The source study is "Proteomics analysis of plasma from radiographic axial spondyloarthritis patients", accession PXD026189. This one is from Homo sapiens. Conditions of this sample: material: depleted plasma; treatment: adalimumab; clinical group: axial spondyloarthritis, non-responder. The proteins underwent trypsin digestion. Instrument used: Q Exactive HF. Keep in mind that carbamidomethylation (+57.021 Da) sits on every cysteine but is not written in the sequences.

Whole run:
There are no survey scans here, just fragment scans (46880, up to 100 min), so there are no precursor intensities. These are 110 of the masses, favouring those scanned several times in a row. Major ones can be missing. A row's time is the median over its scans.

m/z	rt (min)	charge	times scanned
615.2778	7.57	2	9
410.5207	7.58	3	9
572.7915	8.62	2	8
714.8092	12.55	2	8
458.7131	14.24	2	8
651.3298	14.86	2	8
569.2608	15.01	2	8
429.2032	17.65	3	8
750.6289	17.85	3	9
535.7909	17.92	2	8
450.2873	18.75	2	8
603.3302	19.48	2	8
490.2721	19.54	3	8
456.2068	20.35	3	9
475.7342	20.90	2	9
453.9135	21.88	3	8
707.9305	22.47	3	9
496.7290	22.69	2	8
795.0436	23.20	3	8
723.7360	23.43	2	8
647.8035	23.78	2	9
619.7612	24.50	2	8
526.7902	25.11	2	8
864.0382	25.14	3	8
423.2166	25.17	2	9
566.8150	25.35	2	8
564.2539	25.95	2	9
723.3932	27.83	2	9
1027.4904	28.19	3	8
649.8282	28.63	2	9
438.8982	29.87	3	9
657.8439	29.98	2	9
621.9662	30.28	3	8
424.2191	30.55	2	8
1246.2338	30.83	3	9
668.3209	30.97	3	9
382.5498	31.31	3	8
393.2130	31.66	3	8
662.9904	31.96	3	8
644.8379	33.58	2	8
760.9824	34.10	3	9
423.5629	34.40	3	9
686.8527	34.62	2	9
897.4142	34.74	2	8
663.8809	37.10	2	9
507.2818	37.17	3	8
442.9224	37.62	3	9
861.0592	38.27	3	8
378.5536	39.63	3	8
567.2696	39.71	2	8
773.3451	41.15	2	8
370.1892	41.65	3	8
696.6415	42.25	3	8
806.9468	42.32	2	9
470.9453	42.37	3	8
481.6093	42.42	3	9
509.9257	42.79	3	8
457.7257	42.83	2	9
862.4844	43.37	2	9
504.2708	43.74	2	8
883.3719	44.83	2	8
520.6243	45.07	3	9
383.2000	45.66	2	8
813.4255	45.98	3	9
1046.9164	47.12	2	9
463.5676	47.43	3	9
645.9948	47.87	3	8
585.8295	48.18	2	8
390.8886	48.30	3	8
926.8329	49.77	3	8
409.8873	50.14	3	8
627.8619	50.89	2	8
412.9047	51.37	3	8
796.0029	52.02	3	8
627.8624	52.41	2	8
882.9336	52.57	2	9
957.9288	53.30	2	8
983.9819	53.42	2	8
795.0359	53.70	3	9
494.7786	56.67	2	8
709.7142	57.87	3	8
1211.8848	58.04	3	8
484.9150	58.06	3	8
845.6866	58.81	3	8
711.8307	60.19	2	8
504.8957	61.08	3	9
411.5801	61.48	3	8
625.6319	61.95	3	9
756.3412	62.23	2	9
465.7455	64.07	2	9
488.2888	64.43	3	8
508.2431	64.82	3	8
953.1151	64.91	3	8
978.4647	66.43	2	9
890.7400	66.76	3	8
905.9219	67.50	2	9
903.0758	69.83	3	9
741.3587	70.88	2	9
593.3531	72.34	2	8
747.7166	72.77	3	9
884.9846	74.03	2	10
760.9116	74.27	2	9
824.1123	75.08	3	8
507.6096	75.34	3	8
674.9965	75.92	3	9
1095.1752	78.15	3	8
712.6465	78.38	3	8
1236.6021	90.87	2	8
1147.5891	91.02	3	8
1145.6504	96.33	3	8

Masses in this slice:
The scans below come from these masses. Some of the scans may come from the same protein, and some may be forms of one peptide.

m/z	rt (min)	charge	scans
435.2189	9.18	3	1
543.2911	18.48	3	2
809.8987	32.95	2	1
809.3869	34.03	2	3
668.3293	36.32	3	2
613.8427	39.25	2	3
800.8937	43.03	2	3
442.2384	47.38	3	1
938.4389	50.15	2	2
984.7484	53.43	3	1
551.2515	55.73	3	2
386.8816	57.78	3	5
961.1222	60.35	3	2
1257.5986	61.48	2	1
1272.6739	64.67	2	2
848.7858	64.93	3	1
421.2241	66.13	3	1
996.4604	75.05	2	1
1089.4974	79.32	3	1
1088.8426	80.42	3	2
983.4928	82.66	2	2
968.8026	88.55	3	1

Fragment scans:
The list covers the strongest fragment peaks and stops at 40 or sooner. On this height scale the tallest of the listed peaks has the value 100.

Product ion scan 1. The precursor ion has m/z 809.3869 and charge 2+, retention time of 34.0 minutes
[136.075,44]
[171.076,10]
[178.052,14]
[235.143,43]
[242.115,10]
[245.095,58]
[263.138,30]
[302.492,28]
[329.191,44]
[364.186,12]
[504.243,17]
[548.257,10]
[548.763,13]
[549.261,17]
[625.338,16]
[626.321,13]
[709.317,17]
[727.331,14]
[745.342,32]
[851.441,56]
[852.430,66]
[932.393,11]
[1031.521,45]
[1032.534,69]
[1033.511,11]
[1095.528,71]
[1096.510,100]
Peptide: YVTSAPM[Oxidation]PEPQAPGR isolated at M+1, 60%; or YVTSAPM[Oxidation]PEPQ[Deamidated]APGR, 15%; or other, 25%
Protein: Immunoglobulin heavy constant mu (IGHM, P01871) (or a close relative), if the peptide is right
What each peak is (top candidate): 136.075 (imm. Y), 235.143 (a2), 263.138 (b2), 329.191 (y3), 364.186 (b3), 504.243 (b5-H2O), 548.257 (y10(2+)), 548.763 (y10(2+) M+1), 549.261 (y10(2+) M+2), 625.338 (y6), 851.441 (y8), 1031.521 (y10-CH4SO), 1095.528 (y10)

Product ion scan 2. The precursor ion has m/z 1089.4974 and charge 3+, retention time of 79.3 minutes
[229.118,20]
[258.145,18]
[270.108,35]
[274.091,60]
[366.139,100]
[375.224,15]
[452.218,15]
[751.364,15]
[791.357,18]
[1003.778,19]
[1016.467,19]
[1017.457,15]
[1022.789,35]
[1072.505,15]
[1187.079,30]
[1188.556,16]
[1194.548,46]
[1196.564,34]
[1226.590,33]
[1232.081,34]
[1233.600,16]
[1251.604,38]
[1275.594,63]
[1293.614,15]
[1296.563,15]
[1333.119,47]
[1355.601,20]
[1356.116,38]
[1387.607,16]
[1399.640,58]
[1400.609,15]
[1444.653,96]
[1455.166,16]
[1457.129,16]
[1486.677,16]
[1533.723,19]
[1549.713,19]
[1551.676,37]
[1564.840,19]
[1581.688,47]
Peptide: DIEN[Deamidated]Q[Deamidated]YETQITQIEHEVSSSGQEVQSSAK, 70%; or DIEN[Deamidated]QYETQITQIEHEVSSSGQEVQSSAK isolated at M+1, 15%; or other, 15%
Protein: Keratin, type I cytoskeletal 9 (KRT9, P35527) (or a close relative), a common contaminant
What each peak is (top candidate): 229.118 (b2), 1187.079 (y22(2+)), 1194.548 (y12), 1251.604 (y23(2+)), 1275.594 (y13-H2O), 1293.614 (y13), 1333.119 (y24(2+)), 1455.166 (y26(2+)), 1551.676 (b28-H2O(2+))

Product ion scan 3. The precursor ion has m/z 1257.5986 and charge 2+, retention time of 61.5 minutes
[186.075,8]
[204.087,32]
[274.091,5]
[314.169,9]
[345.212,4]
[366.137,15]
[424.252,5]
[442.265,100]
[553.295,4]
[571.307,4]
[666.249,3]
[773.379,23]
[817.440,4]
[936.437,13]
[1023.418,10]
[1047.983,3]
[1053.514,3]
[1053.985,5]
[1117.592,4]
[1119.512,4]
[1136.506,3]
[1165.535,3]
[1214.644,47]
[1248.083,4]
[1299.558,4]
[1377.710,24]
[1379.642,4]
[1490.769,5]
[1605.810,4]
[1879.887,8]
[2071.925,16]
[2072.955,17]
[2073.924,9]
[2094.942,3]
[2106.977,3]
Peptide: IASFSQNCDIYPGKDFVQ[Deamidated]PPTK isolated at M+1, 90%
Protein: Kininogen-1 (KNG1, P01042)
What each peak is: 345.212 (y3), 424.252 (y4-H2O), 442.265 (y4), 553.295 (y5-H2O), 571.307 (y5), 817.440 (y7), 1023.418 (b9), 1047.983 (y18(2+)), 1117.592 (y10), 1136.506 (b10), 1214.644 (y11), 1248.083 (precursor-H2O(2+)), 1299.558 (b11), 1377.710 (y12), 1490.769 (y13), 1605.810 (y14), 1879.887 (y16), 2071.925 (b18), 2094.942 (y18)

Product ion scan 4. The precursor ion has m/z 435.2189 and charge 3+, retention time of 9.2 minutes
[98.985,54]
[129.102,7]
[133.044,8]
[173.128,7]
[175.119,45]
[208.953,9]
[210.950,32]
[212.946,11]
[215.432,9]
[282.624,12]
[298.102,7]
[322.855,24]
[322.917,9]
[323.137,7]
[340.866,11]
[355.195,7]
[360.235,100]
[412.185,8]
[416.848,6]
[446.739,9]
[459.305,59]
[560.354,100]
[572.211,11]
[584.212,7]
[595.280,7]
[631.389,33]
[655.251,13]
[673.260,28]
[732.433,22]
Peptide: AATGE[Dehydrated]CTATVGKR, 55%; or AAT[Dehydrated]GECTATVGKR, 30%; or other, 15%
Protein: Kininogen-1 (KNG1, P01042)
What each peak is (top candidate): 133.044 (imm. C(cam)), 175.119 (y1), 360.235 (y3), 412.185 (b5), 446.739 (y8(2+)), 459.305 (y4), 560.354 (y5), 572.211 (b6), 631.389 (y6), 655.251 (b7-H2O), 673.260 (b7), 732.433 (y7)

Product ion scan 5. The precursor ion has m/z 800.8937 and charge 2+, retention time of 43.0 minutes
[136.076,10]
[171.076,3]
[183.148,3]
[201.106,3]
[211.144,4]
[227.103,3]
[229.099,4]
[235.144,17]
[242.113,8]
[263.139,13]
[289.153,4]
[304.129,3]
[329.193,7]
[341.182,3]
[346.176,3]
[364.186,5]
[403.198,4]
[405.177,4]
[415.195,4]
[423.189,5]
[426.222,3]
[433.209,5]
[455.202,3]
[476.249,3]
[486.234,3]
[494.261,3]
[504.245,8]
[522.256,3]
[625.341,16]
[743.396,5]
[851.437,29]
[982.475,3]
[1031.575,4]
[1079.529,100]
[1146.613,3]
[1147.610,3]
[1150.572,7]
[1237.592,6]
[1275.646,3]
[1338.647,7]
Peptide: YVTSAPMPEPQAPGR, 99%
Protein: Immunoglobulin heavy constant mu (IGHM, P01871) (or a close relative)
What each peak is: 136.076 (imm. Y), 201.106 (int PM-CO), 227.103 (int PE), 229.099 (int PM), 235.144 (a2), 263.139 (b2), 329.193 (y3), 346.176 (b3-H2O), 364.186 (b3), 426.222 (y8(2+)), 433.209 (b4-H2O), 494.261 (a5), 504.245 (b5-H2O), 522.256 (b5), 625.341 (y6), 851.437 (y8), 982.475 (y9), 1079.529 (y10), 1150.572 (y11), 1237.592 (y12), 1338.647 (y13)

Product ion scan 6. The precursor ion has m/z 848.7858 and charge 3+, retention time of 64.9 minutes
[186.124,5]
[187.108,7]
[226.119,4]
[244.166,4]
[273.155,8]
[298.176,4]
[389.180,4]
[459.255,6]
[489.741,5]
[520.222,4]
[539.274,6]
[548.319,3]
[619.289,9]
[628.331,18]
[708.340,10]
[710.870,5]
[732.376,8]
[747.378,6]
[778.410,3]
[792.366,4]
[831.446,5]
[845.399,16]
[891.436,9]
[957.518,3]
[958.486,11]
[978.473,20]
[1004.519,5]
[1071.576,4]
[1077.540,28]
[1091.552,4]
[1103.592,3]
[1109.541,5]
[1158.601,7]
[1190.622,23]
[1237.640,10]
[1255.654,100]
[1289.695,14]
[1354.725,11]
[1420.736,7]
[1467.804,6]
Peptide: SESLEIPISVVLPQRGTAEPFPR plus a sodium ion in place of a proton (+21.982 Da), site not determined, 40%; or other, 60%
Protein: Protein chibby homolog 2 (CBY2, Q8NA61), if the peptide is right
What each peak is: 187.108 (int SV), 226.119 (int PQ), 298.176 (int PIS), 628.331 (y11(2+)), 891.436 (b8), 978.473 (b9), 1077.540 (b10), 1158.601 (y10), 1237.640 (y11-H2O), 1255.654 (y11), 1289.695 (b12), 1467.804 (y13)

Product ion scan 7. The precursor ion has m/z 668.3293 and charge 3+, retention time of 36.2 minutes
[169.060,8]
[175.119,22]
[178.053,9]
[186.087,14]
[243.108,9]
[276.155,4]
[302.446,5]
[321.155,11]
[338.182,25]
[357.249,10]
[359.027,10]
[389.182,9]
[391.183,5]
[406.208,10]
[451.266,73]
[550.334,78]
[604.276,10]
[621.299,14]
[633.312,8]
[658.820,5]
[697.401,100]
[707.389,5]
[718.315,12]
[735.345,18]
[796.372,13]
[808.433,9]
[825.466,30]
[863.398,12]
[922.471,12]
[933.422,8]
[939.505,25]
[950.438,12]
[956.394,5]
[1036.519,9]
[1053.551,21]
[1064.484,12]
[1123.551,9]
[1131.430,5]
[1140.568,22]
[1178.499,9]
Peptide: KYNSQNQSNNQFVLYR, 99%
Protein: Kininogen-1 (KNG1, P01042)
What each peak is: 175.119 (y1), 243.108 (int QN), 321.155 (y2-NH3), 338.182 (y2), 389.182 (b3-NH3), 406.208 (b3), 451.266 (y3), 550.334 (y4), 604.276 (b5-NH3), 621.299 (b5), 697.401 (y5), 718.315 (b6-NH3), 735.345 (b6), 808.433 (y6-NH3), 825.466 (y6), 863.398 (b7), 922.471 (y7-NH3), 939.505 (y7), 950.438 (b8), 1036.519 (y8-NH3), 1053.551 (y8), 1064.484 (b9), 1123.551 (y9-NH3), 1140.568 (y9)

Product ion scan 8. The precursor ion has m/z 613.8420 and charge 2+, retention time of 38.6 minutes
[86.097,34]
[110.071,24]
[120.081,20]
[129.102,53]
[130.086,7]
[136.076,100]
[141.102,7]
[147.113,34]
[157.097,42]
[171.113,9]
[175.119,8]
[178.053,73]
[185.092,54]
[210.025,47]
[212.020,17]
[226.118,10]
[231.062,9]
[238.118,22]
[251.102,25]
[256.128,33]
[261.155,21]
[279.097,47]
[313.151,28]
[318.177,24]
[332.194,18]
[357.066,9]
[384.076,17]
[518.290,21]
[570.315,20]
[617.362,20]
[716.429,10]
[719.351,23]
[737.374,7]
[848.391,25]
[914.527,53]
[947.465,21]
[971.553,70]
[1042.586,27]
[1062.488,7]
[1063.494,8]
Peptide: SPAGPTVVSIGGGK, 99%
Protein: Dopamine beta-hydroxylase (DBH, P09172)
What each peak is: 86.097 (imm. L/I), 129.102 (y1-H2O), 130.086 (y1-NH3), 147.113 (y1), 157.097 (a2), 171.113 (int IG), 185.092 (b2), 226.118 (int PAG), 238.118 (b3-H2O), 256.128 (b3), 261.155 (y3), 313.151 (b4), 318.177 (y4), 518.290 (y6), 570.315 (y13(2+)), 617.362 (y7), 716.429 (y8), 914.527 (y10), 971.553 (y11), 1042.586 (y12)

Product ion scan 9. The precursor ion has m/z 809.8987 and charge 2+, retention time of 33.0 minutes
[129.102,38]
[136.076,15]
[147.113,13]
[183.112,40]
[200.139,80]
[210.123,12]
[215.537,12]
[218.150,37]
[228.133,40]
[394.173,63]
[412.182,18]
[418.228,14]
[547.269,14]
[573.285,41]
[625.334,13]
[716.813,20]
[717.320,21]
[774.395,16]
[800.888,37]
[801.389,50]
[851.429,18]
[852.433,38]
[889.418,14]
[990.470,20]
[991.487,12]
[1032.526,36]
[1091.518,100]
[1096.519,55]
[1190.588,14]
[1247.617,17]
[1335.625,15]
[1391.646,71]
Peptide: QVGSGVTTDQVQ[Deamidated]AEAK, 95%
Protein: Immunoglobulin heavy constant mu (IGHM, P01871) (or a close relative)
What each peak is: 129.102 (y1-H2O), 147.113 (y1), 200.139 (a2), 210.123 (b2-H2O), 218.150 (y2), 228.133 (b2), 412.182 (b5-NH3), 418.228 (y4), 547.269 (y5), 774.395 (y7), 800.888 (precursor-H2O(2+)), 801.389 (precursor-NH3(2+)), 889.418 (y8), 990.470 (y9), 1091.518 (y10), 1190.588 (y11), 1247.617 (y12), 1391.646 (y14)

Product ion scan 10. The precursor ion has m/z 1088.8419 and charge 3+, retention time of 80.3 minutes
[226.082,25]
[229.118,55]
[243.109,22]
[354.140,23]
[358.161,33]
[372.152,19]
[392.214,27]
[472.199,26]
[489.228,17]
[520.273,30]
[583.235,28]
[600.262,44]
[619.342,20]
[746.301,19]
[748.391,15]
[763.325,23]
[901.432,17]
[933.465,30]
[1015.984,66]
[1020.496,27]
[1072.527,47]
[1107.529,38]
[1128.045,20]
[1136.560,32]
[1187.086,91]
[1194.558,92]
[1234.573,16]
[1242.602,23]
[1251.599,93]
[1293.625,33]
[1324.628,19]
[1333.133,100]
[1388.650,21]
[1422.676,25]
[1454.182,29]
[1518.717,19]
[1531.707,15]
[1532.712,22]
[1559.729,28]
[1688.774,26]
Peptide: DIENQYETQITQIEHEVSSSGQEVQSSAK, 99%
Protein: Keratin, type I cytoskeletal 9 (KRT9, P35527) (or a close relative), a common contaminant
What each peak is: 229.118 (b2), 243.109 (int NQ), 354.140 (int ENQ-H2O), 358.161 (b3), 372.152 (int ENQ), 392.214 (y4), 472.199 (b4), 520.273 (y5), 583.235 (b5-NH3), 600.262 (b5), 619.342 (y6), 746.301 (b6-NH3), 748.391 (y7), 763.325 (b6), 901.432 (y17(2+)), 933.465 (y9), 1015.984 (y19(2+)), 1020.496 (y10), 1072.527 (y20(2+)), 1107.529 (y11), 1128.045 (y21-NH3(2+)), 1136.560 (y21(2+)), 1187.086 (y22(2+)), 1194.558 (y12), 1242.602 (y23-H2O(2+)), 1251.599 (y23(2+)), 1293.625 (y13), 1324.628 (y24-NH3(2+)), 1333.133 (y24(2+)), 1388.650 (y25-NH3(2+)), 1422.676 (y14), 1454.182 (y26(2+)), 1518.717 (y27(2+)), 1559.729 (y15), 1688.774 (y16)

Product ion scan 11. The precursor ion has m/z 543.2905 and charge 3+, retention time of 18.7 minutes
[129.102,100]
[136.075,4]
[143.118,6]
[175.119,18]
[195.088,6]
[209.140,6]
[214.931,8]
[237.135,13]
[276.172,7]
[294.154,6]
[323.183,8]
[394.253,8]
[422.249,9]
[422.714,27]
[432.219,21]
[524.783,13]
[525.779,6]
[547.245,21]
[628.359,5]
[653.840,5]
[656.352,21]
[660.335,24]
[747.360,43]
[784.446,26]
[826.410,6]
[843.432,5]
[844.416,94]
Peptide: KMTLRPGPVTQEDR, 90%
Protein: GON-4-like protein (GON4L, Q3T8J9)
What each peak is: 175.119 (y1), 422.714 (y7(2+)), 547.245 (y4), 747.360 (y6), 784.446 (b7), 826.410 (y7-H2O), 844.416 (y7)

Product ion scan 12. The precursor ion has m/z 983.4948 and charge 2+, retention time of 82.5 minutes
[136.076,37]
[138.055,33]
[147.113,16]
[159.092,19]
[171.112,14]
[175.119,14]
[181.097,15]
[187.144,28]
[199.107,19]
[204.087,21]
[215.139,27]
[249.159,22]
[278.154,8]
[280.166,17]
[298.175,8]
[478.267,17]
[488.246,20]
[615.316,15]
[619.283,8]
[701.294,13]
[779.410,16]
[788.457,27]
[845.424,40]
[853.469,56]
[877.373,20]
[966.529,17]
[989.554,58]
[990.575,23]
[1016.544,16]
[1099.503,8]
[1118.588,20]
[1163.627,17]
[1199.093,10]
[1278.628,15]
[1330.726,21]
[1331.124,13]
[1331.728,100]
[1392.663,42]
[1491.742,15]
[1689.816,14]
Peptide: IYPTVNCQ[Deamidated]PLGMISLMK, 99%
Protein: Kininogen-1 (KNG1, P01042)
What each peak is: 136.076 (imm. Y), 147.113 (y1), 249.159 (a2), 278.154 (y2), 280.166 (int PTV-H2O), 298.175 (int PTV), 478.267 (y4), 701.294 (int PTVNCQ[Deamidated]), 779.410 (y7), 845.424 (y15(2+)), 989.554 (y9), 1118.588 (y10), 1278.628 (y11), 1392.663 (y12), 1491.742 (y13)

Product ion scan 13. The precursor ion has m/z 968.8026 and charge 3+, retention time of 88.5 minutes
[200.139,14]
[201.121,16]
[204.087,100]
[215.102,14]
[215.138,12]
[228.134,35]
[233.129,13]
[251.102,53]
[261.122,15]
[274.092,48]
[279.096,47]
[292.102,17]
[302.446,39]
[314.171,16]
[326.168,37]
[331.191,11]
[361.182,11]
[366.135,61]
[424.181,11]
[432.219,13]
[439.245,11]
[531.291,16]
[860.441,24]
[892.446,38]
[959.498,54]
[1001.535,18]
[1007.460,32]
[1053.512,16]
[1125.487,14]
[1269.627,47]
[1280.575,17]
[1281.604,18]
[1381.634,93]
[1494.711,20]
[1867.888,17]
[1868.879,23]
Peptide: N[Deamidated]YSPYYNTIDDLKDQIVDLTVGNNK isolated at M+1, 90%
Protein: Keratin, type I cytoskeletal 9 (KRT9, P35527) (or a close relative), a common contaminant
What each peak is: 251.102 (a2), 279.096 (b2), 366.135 (b3), 424.181 (int PYY), 432.219 (y4), 531.291 (y5), 860.441 (y8), 959.498 (y9), 1269.627 (y22(2+))

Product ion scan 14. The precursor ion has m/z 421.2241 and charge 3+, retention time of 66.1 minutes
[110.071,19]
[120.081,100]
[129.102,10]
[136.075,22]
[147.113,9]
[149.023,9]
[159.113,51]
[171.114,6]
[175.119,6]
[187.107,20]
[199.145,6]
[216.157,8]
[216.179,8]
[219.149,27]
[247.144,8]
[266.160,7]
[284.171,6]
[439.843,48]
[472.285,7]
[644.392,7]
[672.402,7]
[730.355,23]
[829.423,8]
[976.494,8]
Peptide: VSVFVDW[Dioxidation]IHK, 85%; or other, 15%
Protein: Hepatocyte growth factor-like protein (MST1, P26927) (or a close relative)
What each peak is: 110.071 (imm. H), 120.081 (imm. F), 129.102 (y1-H2O), 147.113 (y1), 159.113 (a2), 187.107 (b2), 219.149 (int VF-CO), 247.144 (int VF), 266.160 (y2-H2O), 284.171 (y2), 730.355 (y5), 829.423 (y6), 976.494 (y7)

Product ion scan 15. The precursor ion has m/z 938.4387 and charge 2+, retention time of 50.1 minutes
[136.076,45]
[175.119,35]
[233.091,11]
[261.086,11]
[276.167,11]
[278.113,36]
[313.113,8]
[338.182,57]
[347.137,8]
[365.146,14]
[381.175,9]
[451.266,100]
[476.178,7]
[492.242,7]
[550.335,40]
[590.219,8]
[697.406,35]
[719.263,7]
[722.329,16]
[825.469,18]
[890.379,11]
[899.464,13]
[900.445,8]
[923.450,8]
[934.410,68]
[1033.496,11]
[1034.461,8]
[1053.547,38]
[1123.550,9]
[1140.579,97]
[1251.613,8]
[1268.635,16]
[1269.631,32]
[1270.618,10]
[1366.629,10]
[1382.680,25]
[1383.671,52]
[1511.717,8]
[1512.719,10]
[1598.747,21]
Against scan 7, the neutral mass is about 127.10 Da lighter. Shared peaks include that scan's y1, y2, y3, y4, y5, y8 and y9.
Peptide: YNSQ[Deamidated]NQSNNQFVLYR, 60%; or YNSQNQ[Deamidated]SNNQFVLYR, 25%; or YNSQN[Deamidated]QSNNQFVLYR, 10%
Protein: Kininogen-1 (KNG1, P01042)
What each peak is (top candidate): 136.076 (imm. Y), 175.119 (y1), 261.086 (b2-NH3), 278.113 (b2), 338.182 (y2), 347.137 (b3-H2O), 365.146 (b3), 451.266 (y3), 476.178 (b4-H2O), 550.335 (y4), 590.219 (b5-H2O), 697.406 (y5), 719.263 (b6-NH3), 1053.547 (y8), 1123.550 (y9-NH3), 1140.579 (y9), 1251.613 (y10-NH3), 1268.635 (y10), 1382.680 (y11), 1511.717 (y12), 1512.719 (y12 M+1), 1598.747 (y13)

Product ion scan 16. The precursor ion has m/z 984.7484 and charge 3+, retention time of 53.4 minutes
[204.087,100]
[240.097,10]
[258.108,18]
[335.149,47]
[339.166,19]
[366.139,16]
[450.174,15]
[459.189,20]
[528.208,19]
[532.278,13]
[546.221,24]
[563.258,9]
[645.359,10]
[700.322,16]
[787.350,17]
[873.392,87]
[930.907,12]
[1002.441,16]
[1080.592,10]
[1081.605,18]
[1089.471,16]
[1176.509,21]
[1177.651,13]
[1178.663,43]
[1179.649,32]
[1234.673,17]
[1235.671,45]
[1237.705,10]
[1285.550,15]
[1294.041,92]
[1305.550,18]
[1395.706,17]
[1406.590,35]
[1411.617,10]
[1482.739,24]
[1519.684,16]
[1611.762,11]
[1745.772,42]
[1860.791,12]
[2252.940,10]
Peptide: unassigned

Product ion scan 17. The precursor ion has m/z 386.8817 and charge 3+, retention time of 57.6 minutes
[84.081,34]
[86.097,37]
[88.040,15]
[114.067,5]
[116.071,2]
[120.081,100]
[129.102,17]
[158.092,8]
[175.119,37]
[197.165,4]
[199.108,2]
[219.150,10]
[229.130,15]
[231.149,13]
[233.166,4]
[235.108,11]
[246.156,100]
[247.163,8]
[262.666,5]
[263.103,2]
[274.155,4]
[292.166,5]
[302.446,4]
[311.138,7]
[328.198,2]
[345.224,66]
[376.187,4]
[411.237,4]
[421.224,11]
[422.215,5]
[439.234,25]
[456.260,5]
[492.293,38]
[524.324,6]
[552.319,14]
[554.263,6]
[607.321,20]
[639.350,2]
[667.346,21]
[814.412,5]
Peptide: KYFIDFVAR, 99%
Protein: Kininogen-1 (KNG1, P01042)
What each peak is: 84.081 (imm. K-NH3), 86.097 (imm. L/I), 88.040 (imm. D), 120.081 (imm. F), 158.092 (y1-NH3), 175.119 (y1), 229.130 (y2-NH3), 235.108 (int DF-CO), 246.156 (y2), 263.103 (int DF), 274.155 (b2-H2O), 292.166 (b2), 311.138 (int YF), 328.198 (y3-NH3), 345.224 (y3), 376.187 (int FID), 411.237 (a3), 421.224 (b3-H2O), 439.234 (b3), 492.293 (y4), 524.324 (a4), 552.319 (b4), 607.321 (y5), 639.350 (a5), 667.346 (b5), 814.412 (b6)

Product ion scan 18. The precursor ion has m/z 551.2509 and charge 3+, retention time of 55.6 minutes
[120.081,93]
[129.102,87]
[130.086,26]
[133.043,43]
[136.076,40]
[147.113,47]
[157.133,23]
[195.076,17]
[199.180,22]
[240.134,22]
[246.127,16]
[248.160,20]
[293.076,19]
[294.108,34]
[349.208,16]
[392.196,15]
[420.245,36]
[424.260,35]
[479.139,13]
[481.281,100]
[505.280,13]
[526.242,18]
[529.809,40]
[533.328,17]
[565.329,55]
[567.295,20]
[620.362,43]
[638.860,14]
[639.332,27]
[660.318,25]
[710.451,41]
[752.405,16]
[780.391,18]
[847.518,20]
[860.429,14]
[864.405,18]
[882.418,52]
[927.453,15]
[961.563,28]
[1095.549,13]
Peptide: NPDADEKPW[Dioxidation]CFIK, 40%; or other, 60%
Protein: Factor VII-activating protease (HABP2, Q14520), if the peptide is right
What each peak is: 120.081 (imm. F), 129.102 (y1-H2O), 130.086 (y1-NH3), 133.043 (imm. C(cam)), 147.113 (y1), 195.076 (b2-NH3), 567.295 (y4), 882.418 (y6)

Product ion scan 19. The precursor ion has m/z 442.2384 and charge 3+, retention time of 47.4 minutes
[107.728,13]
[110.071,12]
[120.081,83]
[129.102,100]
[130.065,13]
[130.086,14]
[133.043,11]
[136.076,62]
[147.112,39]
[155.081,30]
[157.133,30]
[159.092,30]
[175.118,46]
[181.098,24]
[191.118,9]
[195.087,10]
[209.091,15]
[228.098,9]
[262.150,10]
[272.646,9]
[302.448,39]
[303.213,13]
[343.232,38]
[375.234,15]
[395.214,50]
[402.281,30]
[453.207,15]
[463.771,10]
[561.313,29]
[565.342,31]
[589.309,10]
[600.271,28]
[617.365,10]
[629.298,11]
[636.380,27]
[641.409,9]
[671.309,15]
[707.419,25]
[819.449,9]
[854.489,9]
Peptide: unassigned

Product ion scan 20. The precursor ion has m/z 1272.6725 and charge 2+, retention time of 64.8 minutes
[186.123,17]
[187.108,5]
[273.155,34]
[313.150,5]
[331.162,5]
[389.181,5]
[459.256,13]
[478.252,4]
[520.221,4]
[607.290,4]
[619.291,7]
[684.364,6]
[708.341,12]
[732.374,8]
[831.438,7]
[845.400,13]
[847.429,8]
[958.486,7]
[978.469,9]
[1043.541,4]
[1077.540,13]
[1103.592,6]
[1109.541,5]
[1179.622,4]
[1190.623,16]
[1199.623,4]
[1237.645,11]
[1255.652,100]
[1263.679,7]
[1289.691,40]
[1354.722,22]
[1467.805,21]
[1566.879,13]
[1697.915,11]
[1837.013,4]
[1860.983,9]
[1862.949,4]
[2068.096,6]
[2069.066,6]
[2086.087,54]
Peptide: SESLEIPISVVLPQRGTAEPFPR + a sodium ion in place of a proton (+21.982 Da) (site open), 35%; or other, 65%
Protein: Protein chibby homolog 2 (CBY2, Q8NA61), if the peptide is right
What each peak is: 187.108 (int SV), 978.469 (b9), 1077.540 (b10), 1237.645 (y11-H2O), 1255.652 (y11), 1263.679 (precursor-H2O(2+)), 1289.691 (b12), 1467.805 (y13), 1566.879 (y14)

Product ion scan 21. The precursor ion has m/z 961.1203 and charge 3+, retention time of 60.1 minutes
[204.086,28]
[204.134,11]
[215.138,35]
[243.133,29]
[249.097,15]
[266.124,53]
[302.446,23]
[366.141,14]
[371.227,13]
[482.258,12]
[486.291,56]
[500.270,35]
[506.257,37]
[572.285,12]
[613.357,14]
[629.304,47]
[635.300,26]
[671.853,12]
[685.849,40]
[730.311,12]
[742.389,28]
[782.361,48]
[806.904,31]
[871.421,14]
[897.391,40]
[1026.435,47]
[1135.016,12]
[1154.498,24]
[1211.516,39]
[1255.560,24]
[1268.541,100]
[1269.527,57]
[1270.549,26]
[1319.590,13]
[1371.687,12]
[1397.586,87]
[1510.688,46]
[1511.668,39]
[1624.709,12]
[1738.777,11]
Peptide: LEKEIETYHNLLEGGQEDFESSGAGK isolated at M+1, 90%
Protein: Keratin, type I cytoskeletal 9 (KRT9, P35527) (or a close relative), a common contaminant
What each peak is: 204.134 (y2), 215.138 (a2), 243.133 (b2), 371.227 (b3), 482.258 (b4-H2O), 500.270 (b4), 506.257 (y6), 572.285 (b9(2+)), 613.357 (b5), 629.304 (b10(2+)), 635.300 (y7), 685.849 (b11(2+)), 742.389 (b6), 782.361 (y8), 806.904 (b13(2+)), 897.391 (y9), 1026.435 (y10), 1154.498 (y11), 1211.516 (y12), 1255.560 (y23(2+)), 1268.541 (y13), 1397.586 (y14), 1510.688 (y15)

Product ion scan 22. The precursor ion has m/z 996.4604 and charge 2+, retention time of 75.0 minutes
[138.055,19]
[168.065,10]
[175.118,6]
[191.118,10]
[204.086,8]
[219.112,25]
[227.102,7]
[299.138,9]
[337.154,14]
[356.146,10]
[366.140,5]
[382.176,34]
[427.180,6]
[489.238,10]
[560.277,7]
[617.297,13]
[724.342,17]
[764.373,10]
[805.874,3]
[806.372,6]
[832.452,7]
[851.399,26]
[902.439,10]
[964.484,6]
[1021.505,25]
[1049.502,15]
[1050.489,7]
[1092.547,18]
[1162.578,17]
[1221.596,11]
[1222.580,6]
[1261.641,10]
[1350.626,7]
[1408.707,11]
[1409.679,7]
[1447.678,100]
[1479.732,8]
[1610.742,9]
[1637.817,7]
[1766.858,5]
Peptide: unidentified

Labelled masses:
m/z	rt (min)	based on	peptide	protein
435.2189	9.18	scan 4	AATGE[Dehydrated]CTATVGKR (site uncertain)	KNG1
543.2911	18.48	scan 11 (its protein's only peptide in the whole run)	KMTLRPGPVTQEDR	GON4L (rests on one peptide)
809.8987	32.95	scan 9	QVGSGVTTDQVQ[Deamidated]AEAK	IGHM (or a close relative)
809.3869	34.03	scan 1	YVTSAPM[Oxidation]PEPQAPGR isolated at M+1 (uncertain)	IGHM (or a close relative), if the peptide is right
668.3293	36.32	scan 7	KYNSQNQSNNQFVLYR	KNG1
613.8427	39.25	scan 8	SPAGPTVVSIGGGK	DBH
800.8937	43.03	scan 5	YVTSAPMPEPQAPGR	IGHM (or a close relative)
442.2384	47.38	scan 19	unknown	-
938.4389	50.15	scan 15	YNSQ[Deamidated]NQSNNQFVLYR (site uncertain)	KNG1
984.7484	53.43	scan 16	unknown	-
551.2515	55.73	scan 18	NPDADEKPW[Dioxidation]CFIK (only a guess)	HABP2, if the peptide is right
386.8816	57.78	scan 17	KYFIDFVAR	KNG1
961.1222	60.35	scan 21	LEKEIETYHNLLEGGQEDFESSGAGK isolated at M+1	KRT9 (or a close relative), a contaminant
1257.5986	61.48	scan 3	IASFSQNCDIYPGKDFVQ[Deamidated]PPTK isolated at M+1	KNG1
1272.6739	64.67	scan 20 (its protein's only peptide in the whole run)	SESLEIPISVVLPQRGTAEPFPR and a sodium ion in place of a proton (+21.982 Da), position not fixed by the fragments (only a guess)	CBY2, if the peptide is right (rests on one peptide)
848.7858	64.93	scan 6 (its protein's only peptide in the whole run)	SESLEIPISVVLPQRGTAEPFPR plus a sodium ion in place of a proton (+21.982 Da), site not determined (only a guess)	CBY2, if the peptide is right (rests on one peptide)
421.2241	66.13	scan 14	VSVFVDW[Dioxidation]IHK	MST1 (or a close relative)
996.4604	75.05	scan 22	unknown	-
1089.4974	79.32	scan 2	DIEN[Deamidated]Q[Deamidated]YETQITQIEHEVSSSGQEVQSSAK (uncertain)	KRT9 (or a close relative), a contaminant
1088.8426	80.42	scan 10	DIENQYETQITQIEHEVSSSGQEVQSSAK	KRT9 (or a close relative), a contaminant
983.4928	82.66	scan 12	IYPTVNCQ[Deamidated]PLGMISLMK	KNG1
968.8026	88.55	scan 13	N[Deamidated]YSPYYNTIDDLKDQIVDLTVGNNK isolated at M+1	KRT9 (or a close relative), a contaminant

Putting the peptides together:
- Scans 2, 10, 13 and 21: 3 peptides of Keratin, type I cytoskeletal 9 (KRT9, P35527), a common contaminant. These scans cover residues 200-224, 340-368 and 447-472 of its 623 residues.
- Scans 3, 4, 7, 12, 15 and 17: 6 peptides of Kininogen-1 (KNG1, P01042). These scans cover residues 43-58, 102-114, 241-262, 316-324 and 364-380 of its 644 residues.
- Scans 5 and 9: 2 peptides of Immunoglobulin heavy constant mu (IGHM, P01871). These scans cover residues 154-169 and 377-391 of its 474 residues. Each could also come from a close relative. Scan 1 may belong here too.